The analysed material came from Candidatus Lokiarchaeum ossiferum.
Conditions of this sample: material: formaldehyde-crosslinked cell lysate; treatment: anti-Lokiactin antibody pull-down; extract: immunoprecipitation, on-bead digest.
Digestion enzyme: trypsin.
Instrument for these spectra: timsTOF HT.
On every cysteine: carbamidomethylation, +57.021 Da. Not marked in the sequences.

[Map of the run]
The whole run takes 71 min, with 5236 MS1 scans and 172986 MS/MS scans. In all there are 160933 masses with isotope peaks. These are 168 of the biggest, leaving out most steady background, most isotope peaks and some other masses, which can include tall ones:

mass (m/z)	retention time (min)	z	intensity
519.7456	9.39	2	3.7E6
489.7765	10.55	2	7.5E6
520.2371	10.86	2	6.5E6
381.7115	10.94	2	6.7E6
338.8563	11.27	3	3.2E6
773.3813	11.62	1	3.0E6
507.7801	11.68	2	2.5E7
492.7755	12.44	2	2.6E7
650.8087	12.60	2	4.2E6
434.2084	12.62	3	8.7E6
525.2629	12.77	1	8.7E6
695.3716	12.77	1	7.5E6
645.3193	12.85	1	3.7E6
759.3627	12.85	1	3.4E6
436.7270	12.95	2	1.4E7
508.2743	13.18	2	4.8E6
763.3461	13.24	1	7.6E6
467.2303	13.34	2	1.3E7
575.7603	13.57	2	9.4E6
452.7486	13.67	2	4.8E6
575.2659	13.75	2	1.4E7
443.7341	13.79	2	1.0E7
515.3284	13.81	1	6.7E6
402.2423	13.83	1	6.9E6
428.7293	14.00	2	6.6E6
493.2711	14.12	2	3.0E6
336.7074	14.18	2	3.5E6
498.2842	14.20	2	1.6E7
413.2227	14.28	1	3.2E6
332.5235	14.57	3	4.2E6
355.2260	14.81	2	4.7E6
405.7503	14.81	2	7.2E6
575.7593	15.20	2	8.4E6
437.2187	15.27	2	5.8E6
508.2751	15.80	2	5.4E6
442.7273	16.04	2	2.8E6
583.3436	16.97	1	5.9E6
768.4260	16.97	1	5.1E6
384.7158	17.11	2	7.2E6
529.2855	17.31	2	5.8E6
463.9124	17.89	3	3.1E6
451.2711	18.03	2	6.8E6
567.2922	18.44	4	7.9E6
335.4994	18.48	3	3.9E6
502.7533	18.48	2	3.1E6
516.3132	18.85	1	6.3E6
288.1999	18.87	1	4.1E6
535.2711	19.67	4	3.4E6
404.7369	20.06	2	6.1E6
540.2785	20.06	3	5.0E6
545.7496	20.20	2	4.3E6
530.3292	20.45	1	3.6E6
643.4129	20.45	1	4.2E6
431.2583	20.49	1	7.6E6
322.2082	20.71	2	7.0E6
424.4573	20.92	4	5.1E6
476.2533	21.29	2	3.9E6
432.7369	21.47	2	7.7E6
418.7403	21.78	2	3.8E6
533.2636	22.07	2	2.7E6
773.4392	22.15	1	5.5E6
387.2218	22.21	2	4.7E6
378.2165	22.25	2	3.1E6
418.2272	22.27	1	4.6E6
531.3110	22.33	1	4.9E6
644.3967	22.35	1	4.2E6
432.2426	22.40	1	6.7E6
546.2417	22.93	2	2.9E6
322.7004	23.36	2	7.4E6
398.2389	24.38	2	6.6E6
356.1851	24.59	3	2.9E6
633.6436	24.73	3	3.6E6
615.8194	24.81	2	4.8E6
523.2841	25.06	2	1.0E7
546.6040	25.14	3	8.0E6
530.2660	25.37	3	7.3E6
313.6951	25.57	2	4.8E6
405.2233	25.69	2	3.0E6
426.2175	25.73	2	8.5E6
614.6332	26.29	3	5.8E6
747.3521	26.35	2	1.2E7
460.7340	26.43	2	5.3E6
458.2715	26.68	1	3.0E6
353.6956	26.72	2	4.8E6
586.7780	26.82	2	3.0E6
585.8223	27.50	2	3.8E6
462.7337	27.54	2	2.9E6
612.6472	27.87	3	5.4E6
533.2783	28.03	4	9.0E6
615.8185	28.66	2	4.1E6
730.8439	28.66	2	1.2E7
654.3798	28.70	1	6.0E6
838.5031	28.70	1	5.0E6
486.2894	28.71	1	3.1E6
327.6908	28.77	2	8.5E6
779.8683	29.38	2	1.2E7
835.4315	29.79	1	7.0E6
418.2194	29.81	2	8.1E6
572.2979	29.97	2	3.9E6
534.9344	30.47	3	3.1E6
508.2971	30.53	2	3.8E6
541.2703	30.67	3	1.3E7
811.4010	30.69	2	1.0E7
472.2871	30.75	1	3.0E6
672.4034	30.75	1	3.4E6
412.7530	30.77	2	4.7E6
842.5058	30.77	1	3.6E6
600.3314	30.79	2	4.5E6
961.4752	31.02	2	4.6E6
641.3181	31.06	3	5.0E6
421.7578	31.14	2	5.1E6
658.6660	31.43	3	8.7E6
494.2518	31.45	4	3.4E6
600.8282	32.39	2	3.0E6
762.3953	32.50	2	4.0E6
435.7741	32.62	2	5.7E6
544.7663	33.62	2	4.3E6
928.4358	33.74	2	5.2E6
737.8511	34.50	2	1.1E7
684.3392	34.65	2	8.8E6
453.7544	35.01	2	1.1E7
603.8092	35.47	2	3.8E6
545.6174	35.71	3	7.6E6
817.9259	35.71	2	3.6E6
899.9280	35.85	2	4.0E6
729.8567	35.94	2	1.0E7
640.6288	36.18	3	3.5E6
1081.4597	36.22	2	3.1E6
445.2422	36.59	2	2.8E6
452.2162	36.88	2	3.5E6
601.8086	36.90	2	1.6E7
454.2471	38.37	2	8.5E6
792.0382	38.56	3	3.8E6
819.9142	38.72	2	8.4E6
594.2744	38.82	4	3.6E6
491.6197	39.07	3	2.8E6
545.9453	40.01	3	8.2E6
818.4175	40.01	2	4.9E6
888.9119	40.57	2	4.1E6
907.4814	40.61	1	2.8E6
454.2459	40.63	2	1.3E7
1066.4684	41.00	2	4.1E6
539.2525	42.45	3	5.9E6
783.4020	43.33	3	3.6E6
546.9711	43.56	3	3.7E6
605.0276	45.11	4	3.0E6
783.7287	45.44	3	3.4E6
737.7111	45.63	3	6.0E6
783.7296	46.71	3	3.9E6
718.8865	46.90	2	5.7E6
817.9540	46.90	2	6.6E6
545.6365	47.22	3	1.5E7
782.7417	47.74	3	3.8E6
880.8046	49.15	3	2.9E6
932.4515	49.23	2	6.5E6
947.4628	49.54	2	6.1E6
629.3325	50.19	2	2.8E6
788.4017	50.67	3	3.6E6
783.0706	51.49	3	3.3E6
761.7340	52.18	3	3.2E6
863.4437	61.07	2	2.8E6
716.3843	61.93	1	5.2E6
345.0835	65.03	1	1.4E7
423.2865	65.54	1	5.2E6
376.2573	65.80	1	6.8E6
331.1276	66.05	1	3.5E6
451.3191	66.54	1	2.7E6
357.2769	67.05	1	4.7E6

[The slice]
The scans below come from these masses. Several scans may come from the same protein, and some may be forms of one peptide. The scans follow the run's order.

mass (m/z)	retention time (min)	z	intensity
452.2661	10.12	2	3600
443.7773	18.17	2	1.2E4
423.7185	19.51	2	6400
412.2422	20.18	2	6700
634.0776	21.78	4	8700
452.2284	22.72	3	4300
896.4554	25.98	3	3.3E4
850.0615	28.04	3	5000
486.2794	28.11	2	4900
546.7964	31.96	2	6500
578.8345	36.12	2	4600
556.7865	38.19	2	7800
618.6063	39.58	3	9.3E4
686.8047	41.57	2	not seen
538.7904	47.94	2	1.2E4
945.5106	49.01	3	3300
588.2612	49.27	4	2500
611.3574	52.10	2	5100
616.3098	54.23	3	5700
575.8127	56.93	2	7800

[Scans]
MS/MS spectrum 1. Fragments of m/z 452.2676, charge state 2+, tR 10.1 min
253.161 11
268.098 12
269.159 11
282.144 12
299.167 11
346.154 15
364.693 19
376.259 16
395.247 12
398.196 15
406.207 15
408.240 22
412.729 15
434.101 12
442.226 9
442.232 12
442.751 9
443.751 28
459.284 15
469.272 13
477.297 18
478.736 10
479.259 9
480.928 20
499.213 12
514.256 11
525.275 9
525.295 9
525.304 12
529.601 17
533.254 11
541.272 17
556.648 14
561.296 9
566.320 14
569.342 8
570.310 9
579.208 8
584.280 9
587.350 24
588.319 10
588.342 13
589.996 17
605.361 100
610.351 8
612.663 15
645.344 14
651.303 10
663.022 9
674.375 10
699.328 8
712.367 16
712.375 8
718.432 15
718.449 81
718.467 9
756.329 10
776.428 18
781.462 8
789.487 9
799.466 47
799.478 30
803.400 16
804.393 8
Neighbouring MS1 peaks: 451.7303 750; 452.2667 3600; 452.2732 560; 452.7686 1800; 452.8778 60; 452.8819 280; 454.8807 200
Peptide call: NAIQTTKK [98%]
From: Transcription factor CBF/NF-Y/archaeal histone domain-containing protein (NEF87_003938, A0ABY6HVU2)
Ion assignments: b3-NH3 (282.144), b3 (299.167), y3 (376.259), y7^2 (395.247), precursor-NH3^2 (443.751), y4-H2O (459.284), y4 (477.297), y5-H2O (587.350), y5-NH3 (588.342), y5 (605.361), y6 (718.449), y7 (789.487)

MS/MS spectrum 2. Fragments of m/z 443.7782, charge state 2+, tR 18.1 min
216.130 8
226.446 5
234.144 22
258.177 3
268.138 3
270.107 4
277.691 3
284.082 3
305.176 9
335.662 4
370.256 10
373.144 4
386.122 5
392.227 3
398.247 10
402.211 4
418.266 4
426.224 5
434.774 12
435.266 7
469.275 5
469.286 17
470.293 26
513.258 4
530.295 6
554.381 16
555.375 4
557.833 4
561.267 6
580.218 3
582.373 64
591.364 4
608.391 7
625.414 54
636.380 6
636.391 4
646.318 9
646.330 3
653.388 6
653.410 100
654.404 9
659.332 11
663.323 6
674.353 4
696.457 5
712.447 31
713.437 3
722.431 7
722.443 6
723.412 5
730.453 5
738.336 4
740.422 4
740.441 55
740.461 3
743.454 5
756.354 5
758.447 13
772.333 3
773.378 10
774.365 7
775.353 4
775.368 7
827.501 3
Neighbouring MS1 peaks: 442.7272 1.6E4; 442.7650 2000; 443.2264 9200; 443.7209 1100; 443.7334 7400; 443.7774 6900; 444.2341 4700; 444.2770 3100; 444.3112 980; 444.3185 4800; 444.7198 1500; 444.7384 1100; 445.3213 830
Peptide call: RQLALASK [99%]
From: Uncharacterized protein (NEF87_001880, A0ABY6HQ04)
Ion assignments: y2-H2O (216.130), y2 (234.144), b2-NH3 (268.138), y3 (305.176), a3 (370.256), b3 (398.247), y4 (418.266), precursor-H2O^2 (434.774), precursor-NH3^2 (435.266), b4 (469.286), b5 (582.373), a6 (625.414), b6-NH3 (636.380), b6 (653.410), y7-H2O (712.447), b7-H2O (722.431), b7-NH3 (723.412), y7 (730.453), b7 (740.441)

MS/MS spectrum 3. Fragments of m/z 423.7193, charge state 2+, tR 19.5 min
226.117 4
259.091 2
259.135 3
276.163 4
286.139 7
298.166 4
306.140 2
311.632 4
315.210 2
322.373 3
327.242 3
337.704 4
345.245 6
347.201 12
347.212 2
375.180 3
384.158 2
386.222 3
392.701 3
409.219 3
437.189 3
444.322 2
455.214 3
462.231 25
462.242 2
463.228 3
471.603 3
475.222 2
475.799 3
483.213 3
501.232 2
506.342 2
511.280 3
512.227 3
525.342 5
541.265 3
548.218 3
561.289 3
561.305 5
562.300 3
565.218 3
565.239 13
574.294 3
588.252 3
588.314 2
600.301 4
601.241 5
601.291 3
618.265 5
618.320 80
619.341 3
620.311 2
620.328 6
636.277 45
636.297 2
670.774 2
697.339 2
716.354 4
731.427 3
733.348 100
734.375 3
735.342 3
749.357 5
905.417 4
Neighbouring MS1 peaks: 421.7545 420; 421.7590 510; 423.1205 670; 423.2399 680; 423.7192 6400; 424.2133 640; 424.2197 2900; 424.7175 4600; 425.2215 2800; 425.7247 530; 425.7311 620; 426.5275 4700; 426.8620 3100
Peptide call: IDGVDATR [99%]
From: DNA-directed RNA polymerase subunit Rpo1C (rpo1C, A0ABY6HP60)
Ion assignments: y2-NH3 (259.135), y2 (276.163), b3 (286.139), y3 (347.201), y4 (462.231), y5 (561.305), y6-H2O (600.301), y6-NH3 (601.291), y6 (618.320), y7 (733.348)

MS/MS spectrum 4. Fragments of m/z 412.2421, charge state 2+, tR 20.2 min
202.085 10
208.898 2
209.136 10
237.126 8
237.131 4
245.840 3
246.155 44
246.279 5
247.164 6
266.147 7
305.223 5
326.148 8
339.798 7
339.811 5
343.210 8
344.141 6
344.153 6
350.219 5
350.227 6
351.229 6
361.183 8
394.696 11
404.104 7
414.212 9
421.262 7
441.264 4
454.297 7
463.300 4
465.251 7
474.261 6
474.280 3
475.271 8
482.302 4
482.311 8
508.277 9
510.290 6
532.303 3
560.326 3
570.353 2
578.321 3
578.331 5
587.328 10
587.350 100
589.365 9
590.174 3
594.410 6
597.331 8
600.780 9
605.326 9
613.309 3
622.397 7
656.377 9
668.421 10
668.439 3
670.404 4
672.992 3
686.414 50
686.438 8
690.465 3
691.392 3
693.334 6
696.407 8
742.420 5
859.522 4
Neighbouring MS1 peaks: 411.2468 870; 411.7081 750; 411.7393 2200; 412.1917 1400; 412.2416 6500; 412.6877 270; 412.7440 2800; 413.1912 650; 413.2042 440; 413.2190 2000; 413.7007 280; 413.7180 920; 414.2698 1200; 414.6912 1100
Peptide call: HVIIDAR [99%]
From: S-adenosylmethionine synthase (NEF87_002542, A0ABY6HTQ9)
Ion assignments: a2 (209.136), b2 (237.131), y2 (246.155), y3-NH3 (344.153), b3 (350.219), y3 (361.183), b4 (463.300), y4 (474.261), b5-H2O (560.326), b5 (578.331), y5 (587.350), y6-H2O (668.421), y6 (686.414)

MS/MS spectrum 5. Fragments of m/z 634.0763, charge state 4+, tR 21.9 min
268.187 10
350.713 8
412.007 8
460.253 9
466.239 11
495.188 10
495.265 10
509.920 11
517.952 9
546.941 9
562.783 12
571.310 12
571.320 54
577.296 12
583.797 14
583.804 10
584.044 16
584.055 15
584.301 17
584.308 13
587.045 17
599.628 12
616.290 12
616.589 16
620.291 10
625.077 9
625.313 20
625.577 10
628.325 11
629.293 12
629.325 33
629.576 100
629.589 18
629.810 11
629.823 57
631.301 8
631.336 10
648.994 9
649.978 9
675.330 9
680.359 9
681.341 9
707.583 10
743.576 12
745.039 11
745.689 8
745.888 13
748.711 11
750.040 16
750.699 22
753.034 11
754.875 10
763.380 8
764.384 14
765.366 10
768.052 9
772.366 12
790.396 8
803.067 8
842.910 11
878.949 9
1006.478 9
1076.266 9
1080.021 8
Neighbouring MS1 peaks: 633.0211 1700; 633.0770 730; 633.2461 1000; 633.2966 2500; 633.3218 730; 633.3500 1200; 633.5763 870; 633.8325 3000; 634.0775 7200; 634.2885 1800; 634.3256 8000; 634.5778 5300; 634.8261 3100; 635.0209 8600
Peptide call: none found

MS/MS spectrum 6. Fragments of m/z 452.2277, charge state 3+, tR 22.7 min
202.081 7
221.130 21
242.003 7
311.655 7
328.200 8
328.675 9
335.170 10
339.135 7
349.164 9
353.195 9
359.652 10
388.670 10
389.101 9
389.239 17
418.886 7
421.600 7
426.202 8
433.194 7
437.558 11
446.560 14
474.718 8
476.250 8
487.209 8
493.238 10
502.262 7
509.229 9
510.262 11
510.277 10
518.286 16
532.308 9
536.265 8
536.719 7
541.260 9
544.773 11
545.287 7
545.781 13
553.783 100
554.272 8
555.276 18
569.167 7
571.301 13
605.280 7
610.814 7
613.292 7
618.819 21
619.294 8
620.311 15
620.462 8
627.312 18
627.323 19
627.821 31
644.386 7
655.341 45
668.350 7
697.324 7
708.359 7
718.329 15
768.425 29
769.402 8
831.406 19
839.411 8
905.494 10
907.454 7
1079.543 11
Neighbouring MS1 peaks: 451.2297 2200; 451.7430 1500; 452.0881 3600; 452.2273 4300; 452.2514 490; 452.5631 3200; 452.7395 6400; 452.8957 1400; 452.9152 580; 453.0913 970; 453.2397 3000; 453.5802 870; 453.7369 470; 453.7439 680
Peptide call: TFSNHIHEIEK [99%]
From: DNA-directed RNA polymerase subunit Rpo1C (rpo1C, A0ABY6HP60)
Ion assignments: a2 (221.130), y3 (389.239), precursor-NH3^3 (446.560), b8-H2O^2 (474.718), y8^2 (510.262), y4 (518.286), y9-H2O^2 (544.773), y9^2 (553.783), y10^2 (627.312), y5 (655.341), y6 (768.425), y7 (905.494), b9 (1079.543)

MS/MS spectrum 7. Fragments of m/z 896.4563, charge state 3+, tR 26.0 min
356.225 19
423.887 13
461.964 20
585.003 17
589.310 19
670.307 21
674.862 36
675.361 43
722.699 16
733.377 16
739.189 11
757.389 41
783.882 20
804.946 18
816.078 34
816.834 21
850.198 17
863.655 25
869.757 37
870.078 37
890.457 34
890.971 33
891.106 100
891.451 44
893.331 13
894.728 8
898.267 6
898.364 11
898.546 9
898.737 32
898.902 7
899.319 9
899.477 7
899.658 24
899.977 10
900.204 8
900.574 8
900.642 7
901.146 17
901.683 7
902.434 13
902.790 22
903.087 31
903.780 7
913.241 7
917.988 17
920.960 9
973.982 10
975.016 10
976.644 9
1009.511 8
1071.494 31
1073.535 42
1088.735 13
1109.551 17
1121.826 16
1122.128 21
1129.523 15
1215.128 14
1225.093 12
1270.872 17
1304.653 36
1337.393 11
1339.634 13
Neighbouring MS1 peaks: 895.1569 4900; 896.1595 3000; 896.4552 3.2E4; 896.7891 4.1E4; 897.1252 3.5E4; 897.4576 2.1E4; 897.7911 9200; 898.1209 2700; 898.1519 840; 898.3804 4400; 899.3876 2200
Peptide call: no confident match

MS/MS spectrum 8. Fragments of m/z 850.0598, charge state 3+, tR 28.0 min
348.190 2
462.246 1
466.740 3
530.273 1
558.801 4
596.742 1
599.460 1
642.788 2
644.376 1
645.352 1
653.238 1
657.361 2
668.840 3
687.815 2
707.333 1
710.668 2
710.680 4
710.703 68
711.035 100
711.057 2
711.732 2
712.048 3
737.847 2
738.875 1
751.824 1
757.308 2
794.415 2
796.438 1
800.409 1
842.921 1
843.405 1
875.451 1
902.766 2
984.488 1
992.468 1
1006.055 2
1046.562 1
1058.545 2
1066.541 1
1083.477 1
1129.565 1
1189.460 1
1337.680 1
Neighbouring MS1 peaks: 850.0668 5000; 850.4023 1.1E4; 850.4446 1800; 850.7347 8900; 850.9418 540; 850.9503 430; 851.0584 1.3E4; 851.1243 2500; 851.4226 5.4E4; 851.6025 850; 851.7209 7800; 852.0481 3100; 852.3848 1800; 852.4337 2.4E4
Peptide call: unknown

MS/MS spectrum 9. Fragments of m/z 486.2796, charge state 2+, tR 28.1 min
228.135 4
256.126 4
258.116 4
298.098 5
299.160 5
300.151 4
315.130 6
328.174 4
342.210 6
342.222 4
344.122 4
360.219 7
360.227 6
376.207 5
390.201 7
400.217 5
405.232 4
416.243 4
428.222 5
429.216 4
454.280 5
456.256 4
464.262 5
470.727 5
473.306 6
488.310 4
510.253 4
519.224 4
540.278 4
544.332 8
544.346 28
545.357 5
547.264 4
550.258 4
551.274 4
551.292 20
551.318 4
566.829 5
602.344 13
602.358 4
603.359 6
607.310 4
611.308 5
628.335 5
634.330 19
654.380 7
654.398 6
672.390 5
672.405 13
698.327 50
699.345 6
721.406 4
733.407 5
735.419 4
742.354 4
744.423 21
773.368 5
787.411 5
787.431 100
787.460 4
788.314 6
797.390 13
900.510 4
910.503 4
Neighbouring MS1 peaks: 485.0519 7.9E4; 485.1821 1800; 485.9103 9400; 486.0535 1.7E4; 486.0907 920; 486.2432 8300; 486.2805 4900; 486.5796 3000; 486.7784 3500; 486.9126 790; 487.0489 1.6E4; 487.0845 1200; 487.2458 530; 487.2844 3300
Peptide call: AIDQAIVGGK [99%]
From: S-adenosylmethionine synthase (NEF87_002542, A0ABY6HTQ9)
Ion assignments: b3 (300.151), int. DQA (315.130), y4 (360.227), a4 (400.217), b4 (428.222), y5 (473.306), y6 (544.346), y7 (672.405), y8 (787.431), y9 (900.510)

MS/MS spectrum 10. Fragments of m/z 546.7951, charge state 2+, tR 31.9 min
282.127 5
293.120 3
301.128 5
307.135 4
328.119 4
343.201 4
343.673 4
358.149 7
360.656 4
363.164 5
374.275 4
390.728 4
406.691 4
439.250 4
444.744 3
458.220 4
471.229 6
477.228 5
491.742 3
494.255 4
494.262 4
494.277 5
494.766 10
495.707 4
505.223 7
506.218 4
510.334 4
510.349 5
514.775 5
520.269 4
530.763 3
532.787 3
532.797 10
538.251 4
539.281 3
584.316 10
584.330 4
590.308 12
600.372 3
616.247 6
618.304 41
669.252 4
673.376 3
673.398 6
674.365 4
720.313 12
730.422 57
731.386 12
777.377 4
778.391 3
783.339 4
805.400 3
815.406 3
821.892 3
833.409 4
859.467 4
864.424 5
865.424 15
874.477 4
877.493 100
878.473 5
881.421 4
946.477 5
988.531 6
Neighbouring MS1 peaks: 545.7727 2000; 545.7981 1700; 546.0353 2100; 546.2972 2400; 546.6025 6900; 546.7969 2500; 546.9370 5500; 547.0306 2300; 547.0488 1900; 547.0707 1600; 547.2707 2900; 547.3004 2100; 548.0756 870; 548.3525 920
Peptide call: SQFGYHIIK [99%]
From: Foldase protein PrsA (NEF87_002817, A0ABY6HSN9)
Ion assignments: int. YH (301.128), int. GYH (358.149), b6^2 (360.656), b3 (363.164), y7^2 (439.250), y8-NH3^2 (494.766), y4 (510.334), y5 (673.398), b6 (720.313), y6 (730.422), a7 (805.400), b7 (833.409), y7 (877.493), b8 (946.477), y8-NH3 (988.531)

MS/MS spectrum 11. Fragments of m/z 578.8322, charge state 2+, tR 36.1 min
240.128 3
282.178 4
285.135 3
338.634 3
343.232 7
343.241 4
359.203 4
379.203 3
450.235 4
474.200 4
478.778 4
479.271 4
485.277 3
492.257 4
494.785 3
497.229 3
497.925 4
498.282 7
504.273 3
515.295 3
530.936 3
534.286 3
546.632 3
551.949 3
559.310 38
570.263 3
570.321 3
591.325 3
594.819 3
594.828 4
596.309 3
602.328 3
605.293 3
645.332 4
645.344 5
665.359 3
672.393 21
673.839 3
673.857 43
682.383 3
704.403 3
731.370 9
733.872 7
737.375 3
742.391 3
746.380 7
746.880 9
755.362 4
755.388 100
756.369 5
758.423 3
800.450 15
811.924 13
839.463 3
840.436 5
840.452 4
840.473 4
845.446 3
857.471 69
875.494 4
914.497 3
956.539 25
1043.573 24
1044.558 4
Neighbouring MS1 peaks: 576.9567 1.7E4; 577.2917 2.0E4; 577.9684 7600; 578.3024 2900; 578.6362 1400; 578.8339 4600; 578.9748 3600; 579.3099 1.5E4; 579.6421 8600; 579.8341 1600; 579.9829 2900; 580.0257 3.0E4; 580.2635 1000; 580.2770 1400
Peptide call: LSVGQISEPVK [99%]
From: Foldase protein PrsA (NEF87_002817, A0ABY6HSN9)
Ion assignments: b3-H2O (282.178), y3 (343.232), y9^2 (478.778), b5 (485.277), y5 (559.310), precursor-NH3^2 (570.321), y6 (672.393), y7 (800.450), y8-H2O (839.463), y8-NH3 (840.452), y8-H2O M+1 (840.473), y8 (857.471), y9 (956.539), y10 (1043.573)

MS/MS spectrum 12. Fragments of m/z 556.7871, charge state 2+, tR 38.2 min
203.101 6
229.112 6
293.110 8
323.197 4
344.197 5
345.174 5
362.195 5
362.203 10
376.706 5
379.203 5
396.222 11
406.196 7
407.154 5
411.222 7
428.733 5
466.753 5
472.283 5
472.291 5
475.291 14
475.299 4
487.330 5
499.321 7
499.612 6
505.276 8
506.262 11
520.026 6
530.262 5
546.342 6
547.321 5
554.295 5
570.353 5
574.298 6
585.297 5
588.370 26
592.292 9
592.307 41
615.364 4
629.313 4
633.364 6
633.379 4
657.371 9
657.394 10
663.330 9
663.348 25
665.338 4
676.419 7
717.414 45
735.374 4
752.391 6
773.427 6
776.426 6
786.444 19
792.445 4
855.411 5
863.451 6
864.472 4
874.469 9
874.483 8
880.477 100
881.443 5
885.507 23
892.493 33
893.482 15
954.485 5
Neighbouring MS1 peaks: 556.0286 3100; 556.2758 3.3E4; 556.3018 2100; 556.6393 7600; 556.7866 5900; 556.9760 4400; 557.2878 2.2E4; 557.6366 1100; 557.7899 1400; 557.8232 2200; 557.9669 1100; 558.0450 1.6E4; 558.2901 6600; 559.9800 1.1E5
Peptide call: TMYEILQSK [99%]
From: CYTH domain-containing protein (NEF87_005031, A0ABY6HYZ7)
Ion assignments: y3-NH3 (345.174), y3 (362.203), int. YEI (406.196), y4 (475.291), y8^2 (506.262), y5 (588.370), y6 (717.414), y7-NH3 (863.451), y7 (880.477)

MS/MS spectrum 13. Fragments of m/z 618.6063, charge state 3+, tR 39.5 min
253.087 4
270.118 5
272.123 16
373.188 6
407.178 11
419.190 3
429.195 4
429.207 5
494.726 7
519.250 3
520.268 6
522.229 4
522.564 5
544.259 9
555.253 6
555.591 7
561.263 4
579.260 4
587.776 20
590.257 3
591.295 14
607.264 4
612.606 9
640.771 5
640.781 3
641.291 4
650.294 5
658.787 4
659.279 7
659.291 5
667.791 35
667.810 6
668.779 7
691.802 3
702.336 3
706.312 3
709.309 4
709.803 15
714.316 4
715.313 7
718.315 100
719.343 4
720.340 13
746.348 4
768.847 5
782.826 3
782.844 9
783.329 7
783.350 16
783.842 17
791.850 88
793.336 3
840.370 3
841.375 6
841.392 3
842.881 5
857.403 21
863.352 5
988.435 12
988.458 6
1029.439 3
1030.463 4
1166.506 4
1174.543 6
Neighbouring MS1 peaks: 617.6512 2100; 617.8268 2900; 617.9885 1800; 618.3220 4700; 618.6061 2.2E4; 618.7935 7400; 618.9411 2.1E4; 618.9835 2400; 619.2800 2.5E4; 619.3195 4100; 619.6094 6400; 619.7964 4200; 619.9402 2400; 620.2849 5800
Peptide call: GDVFTCSVMHEALHNH [99%]
Ion assignments: y2 (270.118), b3 (272.123), y3 (407.178), b4 (419.190), y7^2 (429.207), y8^2 (494.726), y4 (520.268), y9^2 (544.259), y10-NH3^2 (579.260), y10^2 (587.776), y5 (591.295), precursor-H2O^3 (612.606), y11-H2O^2 (658.787), y11-NH3^2 (659.279), y11-H2O^2 M+1 (659.291), b12^2 (667.791), y6-H2O (702.336), y12-H2O^2 (709.309), y12-NH3^2 (709.803), b13-H2O^2 (715.313), y12^2 (718.315), y6 (720.340), y13-H2O^2 (782.844), y13-NH3^2 (783.329), y13-H2O^2 M+1 (783.350), b14-H2O^2 (783.842), y13^2 (791.850), y7-NH3 (840.370), y14^2 (841.375), y7 (857.403), y8 (988.435), y10 (1174.543)

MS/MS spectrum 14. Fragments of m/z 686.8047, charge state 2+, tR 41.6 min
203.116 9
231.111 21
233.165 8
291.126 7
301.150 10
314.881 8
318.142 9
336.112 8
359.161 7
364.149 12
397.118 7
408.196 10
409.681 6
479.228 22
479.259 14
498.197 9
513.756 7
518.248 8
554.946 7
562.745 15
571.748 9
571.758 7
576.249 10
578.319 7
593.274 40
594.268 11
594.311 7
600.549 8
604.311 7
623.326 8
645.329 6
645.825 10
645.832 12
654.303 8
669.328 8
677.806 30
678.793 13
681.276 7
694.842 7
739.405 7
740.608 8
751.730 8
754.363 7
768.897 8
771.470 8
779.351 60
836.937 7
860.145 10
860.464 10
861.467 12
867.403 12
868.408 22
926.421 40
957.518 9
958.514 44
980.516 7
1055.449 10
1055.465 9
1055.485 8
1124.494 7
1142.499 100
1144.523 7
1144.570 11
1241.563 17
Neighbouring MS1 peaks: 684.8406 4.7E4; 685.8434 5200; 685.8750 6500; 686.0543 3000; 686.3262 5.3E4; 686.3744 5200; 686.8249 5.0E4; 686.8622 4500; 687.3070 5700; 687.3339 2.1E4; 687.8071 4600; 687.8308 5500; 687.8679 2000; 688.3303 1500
Peptide call: MVSEFWNACTK [99%]
From: Foldase protein PrsA (NEF87_002817, A0ABY6HSN9)
Ion assignments: int. SEF (364.149), y3 (408.196), y4 (479.228), y9-H2O^2 (562.745), y9^2 (571.748), b5-H2O (576.249), y5 (593.274), b5 (594.268), precursor-H2O^2 (677.806), y6 (779.351), y7 (926.421), y8 (1055.465), y9-H2O (1124.494), y9 (1142.499), y10 (1241.563)

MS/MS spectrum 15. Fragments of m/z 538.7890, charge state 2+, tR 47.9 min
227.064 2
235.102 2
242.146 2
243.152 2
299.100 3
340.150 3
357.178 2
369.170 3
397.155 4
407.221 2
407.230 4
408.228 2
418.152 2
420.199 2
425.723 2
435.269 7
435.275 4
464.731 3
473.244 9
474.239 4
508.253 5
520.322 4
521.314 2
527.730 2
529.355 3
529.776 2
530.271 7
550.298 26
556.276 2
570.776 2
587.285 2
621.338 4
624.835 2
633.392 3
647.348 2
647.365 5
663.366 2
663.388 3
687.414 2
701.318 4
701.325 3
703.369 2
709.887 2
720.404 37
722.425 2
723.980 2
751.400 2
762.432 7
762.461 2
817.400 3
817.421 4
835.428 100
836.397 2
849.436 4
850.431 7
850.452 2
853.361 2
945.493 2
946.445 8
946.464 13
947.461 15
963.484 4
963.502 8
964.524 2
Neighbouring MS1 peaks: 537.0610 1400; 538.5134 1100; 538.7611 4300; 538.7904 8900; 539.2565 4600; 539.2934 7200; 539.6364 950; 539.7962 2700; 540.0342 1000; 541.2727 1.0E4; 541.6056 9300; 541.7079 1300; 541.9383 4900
Peptide call: LQDGLDFLR [99%]
From: DNA-directed RNA polymerase subunit Rpo1C (rpo1C, A0ABY6HP60)
Ion assignments: b2 (242.146), b3-NH3 (340.150), b3 (357.178), y3 (435.269), y8-H2O^2 (473.244), precursor-H2O^2 (529.776), precursor-NH3^2 (530.271), y4 (550.298), y5 (663.388), y6-NH3 (703.369), y6 (720.404), y7-H2O (817.421), y7 (835.428), y8-H2O (945.493), y8-NH3 (946.464), y8-NH3 M+1 (947.461), y8 (963.484)

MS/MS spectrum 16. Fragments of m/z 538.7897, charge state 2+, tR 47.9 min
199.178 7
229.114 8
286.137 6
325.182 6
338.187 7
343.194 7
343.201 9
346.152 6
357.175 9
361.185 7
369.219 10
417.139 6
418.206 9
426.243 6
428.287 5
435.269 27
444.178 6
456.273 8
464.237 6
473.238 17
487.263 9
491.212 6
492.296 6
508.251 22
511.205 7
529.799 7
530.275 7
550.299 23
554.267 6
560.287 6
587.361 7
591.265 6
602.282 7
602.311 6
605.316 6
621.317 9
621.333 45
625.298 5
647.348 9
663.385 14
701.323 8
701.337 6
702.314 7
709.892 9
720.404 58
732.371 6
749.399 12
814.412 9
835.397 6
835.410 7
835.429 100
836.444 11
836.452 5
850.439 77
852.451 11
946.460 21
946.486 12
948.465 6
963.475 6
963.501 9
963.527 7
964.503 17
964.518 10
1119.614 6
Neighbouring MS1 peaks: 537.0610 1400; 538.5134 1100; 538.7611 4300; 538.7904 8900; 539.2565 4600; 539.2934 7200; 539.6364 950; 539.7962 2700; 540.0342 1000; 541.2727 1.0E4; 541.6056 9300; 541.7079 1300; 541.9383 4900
The same precursor as scan 15 and at about the same time. The peaks in common include scan 15's b3, y3, y4, y5, y6, y7 and y8.
Peptide call: LQDGLDFLR [99%]
From: DNA-directed RNA polymerase subunit Rpo1C (rpo1C, A0ABY6HP60)
Ion assignments: b3 (357.175), y3 (435.269), y8-H2O^2 (473.238), precursor-NH3^2 (530.275), y4 (550.299), y5 (663.385), y6 (720.404), y7 (835.429), y8-NH3 (946.460), y8 (963.501)

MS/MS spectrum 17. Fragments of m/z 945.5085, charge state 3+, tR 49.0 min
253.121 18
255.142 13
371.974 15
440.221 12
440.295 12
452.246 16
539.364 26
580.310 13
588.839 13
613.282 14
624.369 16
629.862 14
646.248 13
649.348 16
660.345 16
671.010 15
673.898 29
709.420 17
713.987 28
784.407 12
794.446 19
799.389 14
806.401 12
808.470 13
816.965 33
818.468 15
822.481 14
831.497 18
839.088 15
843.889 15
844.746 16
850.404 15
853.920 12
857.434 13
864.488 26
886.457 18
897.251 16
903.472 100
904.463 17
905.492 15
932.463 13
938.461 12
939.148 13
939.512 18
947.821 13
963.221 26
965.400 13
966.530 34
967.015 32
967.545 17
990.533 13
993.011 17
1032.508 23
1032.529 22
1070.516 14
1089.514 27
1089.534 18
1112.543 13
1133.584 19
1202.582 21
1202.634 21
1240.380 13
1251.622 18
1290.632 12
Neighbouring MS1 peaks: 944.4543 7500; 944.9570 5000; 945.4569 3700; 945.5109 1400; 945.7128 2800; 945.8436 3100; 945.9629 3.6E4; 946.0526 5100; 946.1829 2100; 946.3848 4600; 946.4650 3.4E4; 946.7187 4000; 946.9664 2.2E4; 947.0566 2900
Peptide call: RALVVPGEPVGTVAAQSIGEPGTQMTLR [90%]
From: DNA-directed RNA polymerase subunit Rpo1C (rpo1C, A0ABY6HP60)
Ion assignments: b4 (440.295), y8^2 (452.246), b5 (539.364), b12^2 (588.839), b13-NH3^2 (629.862), b14^2 (673.898), b15^2 (709.420), b17^2 (816.965), b8 (822.481), b18-H2O^2 (864.488), y8-NH3 (886.457), y8 (903.472), precursor-H2O^3 (939.512), b20^2 (966.530), y9 (1032.508), y10 (1089.534), y11 (1202.634)

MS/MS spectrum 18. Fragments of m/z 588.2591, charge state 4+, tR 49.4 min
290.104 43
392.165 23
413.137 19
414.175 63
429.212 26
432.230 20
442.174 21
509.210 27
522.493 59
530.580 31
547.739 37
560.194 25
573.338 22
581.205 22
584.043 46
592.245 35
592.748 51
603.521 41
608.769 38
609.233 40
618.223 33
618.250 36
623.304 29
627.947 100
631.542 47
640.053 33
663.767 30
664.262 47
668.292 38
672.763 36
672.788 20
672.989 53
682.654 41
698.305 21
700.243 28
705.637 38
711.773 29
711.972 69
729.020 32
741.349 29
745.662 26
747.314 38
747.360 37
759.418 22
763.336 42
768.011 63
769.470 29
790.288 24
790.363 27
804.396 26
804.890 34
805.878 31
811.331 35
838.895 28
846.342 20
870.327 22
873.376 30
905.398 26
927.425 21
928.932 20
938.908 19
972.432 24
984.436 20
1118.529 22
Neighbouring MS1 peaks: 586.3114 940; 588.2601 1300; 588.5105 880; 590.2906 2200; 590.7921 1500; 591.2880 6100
Peptide call: unknown

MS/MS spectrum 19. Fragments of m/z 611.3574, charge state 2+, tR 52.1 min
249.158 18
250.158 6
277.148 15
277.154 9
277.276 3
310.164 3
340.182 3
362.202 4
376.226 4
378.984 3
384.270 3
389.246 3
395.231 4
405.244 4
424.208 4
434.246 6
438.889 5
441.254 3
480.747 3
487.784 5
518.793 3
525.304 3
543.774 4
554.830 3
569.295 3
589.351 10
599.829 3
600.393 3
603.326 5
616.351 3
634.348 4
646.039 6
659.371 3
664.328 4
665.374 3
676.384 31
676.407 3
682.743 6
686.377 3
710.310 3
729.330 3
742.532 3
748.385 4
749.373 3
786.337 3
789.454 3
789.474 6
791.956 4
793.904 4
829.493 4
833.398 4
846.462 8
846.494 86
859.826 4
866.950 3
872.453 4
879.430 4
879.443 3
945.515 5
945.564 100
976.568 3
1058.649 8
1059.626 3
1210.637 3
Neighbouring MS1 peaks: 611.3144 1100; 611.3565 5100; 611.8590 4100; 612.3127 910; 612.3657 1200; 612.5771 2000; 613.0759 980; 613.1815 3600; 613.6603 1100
Peptide call: YIVGISLESLK [99%]
From: CYTH domain-containing protein (NEF87_005031, A0ABY6HYZ7)
Ion assignments: a2 (249.158), b2 (277.154), b3 (376.226), y5 (589.351), y6-NH3 (659.371), y6 (676.384), y7 (789.474), y8 (846.494), y9 (945.564), y10 (1058.649)

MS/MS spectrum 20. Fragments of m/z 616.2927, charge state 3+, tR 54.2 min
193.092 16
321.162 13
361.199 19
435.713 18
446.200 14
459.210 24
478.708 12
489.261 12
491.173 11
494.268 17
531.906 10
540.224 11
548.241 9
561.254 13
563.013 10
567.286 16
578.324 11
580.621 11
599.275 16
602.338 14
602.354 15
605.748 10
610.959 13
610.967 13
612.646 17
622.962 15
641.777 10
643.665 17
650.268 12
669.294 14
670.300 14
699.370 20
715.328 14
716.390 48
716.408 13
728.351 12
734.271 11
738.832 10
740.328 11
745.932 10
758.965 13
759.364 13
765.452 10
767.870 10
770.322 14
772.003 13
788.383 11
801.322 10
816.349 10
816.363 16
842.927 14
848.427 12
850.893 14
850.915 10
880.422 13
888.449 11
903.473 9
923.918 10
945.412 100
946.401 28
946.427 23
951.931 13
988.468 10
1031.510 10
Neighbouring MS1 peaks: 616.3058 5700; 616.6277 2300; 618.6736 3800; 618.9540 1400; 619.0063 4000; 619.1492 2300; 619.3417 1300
Peptide call: SYRDFFEWNIQDVK [99%]
From: Uncharacterized protein (NEF87_001880, A0ABY6HQ04)
Ion assignments: y3 (361.199), y4 (489.261), y5 (602.354), b5 (669.294), y6-NH3 (699.370), y6 (716.390), b6 (816.363), b13^2 (850.893), y13^2 (880.422), b7 (945.412), y8 (1031.510)

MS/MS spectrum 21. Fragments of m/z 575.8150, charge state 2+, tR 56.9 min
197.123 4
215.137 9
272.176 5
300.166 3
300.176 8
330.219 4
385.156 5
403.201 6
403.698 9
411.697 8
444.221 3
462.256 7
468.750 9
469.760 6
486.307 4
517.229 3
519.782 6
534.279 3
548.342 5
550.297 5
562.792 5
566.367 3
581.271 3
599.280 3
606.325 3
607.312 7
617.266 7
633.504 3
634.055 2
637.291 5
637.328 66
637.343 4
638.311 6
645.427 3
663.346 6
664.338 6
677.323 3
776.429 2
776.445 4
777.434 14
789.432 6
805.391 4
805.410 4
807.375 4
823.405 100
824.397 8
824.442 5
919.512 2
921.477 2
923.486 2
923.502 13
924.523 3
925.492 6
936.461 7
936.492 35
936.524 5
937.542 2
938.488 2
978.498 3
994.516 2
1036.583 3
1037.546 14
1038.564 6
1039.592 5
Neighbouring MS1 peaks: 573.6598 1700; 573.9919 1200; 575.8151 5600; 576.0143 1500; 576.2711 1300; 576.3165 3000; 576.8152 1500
Peptide call: LTLWSEFVR [99%]
From: CYTH domain-containing protein (NEF87_005031, A0ABY6HYZ7)
Ion assignments: b2 (215.137), y6-H2O^2 (403.201), y6-NH3^2 (403.698), y7^2 (468.750), y4 (550.297), y5 (637.328), y6-H2O (805.391), y6 (823.405), y7 (936.492), y8 (1037.546)

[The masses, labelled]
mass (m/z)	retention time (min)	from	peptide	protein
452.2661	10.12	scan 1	NAIQTTKK	Transcription factor CBF/NF-Y/archaeal histone domain-containing protein (A0ABY6HVU2)
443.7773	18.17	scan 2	RQLALASK	Uncharacterized protein (A0ABY6HQ04)
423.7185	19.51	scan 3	IDGVDATR	rpo1C
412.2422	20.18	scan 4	HVIIDAR	S-adenosylmethionine synthase (A0ABY6HTQ9)
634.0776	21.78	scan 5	no label	-
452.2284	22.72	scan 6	TFSNHIHEIEK	rpo1C
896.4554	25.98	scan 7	no label	-
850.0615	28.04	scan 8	no label	-
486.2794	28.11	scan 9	AIDQAIVGGK	S-adenosylmethionine synthase (A0ABY6HTQ9)
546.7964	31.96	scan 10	SQFGYHIIK	Foldase protein PrsA (A0ABY6HSN9)
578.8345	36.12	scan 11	LSVGQISEPVK	Foldase protein PrsA (A0ABY6HSN9)
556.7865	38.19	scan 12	TMYEILQSK	CYTH domain-containing protein (A0ABY6HYZ7)
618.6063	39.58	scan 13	GDVFTCSVMHEALHNH	-
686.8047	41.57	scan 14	MVSEFWNACTK	Foldase protein PrsA (A0ABY6HSN9)
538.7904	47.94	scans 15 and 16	LQDGLDFLR	rpo1C
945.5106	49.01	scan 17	RALVVPGEPVGTVAAQSIGEPGTQMTLR	rpo1C
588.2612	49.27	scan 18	no label	-
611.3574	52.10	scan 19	YIVGISLESLK	CYTH domain-containing protein (A0ABY6HYZ7)
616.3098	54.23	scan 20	SYRDFFEWNIQDVK	Uncharacterized protein (A0ABY6HQ04)
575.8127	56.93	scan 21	LTLWSEFVR	CYTH domain-containing protein (A0ABY6HYZ7)

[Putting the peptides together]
- Scans 2 and 20: 2 peptides of Uncharacterized protein (NEF87_001880, A0ABY6HQ04). These scans cover residues 55-68 and 131-138 of its 276 residues.
- Scans 3, 6, 15, 16 and 17: 4 peptides of DNA-directed RNA polymerase subunit Rpo1C (rpo1C, A0ABY6HP60). These scans cover residues 20-28, 67-94 and 270-288 of its 416 residues.
- Scans 4 and 9: 2 peptides of S-adenosylmethionine synthase (NEF87_002542, A0ABY6HTQ9). These scans cover residues 91-100 and 130-136 of its 408 residues.
- Scans 10, 11 and 14: 3 peptides of Foldase protein PrsA (NEF87_002817, A0ABY6HSN9). These scans cover residues 78-108 of its 111 residues.
- Scans 12, 19 and 21: 3 peptides of CYTH domain-containing protein (NEF87_005031, A0ABY6HYZ7). These scans cover residues 29-39, 88-96 and 135-143 of its 160 residues.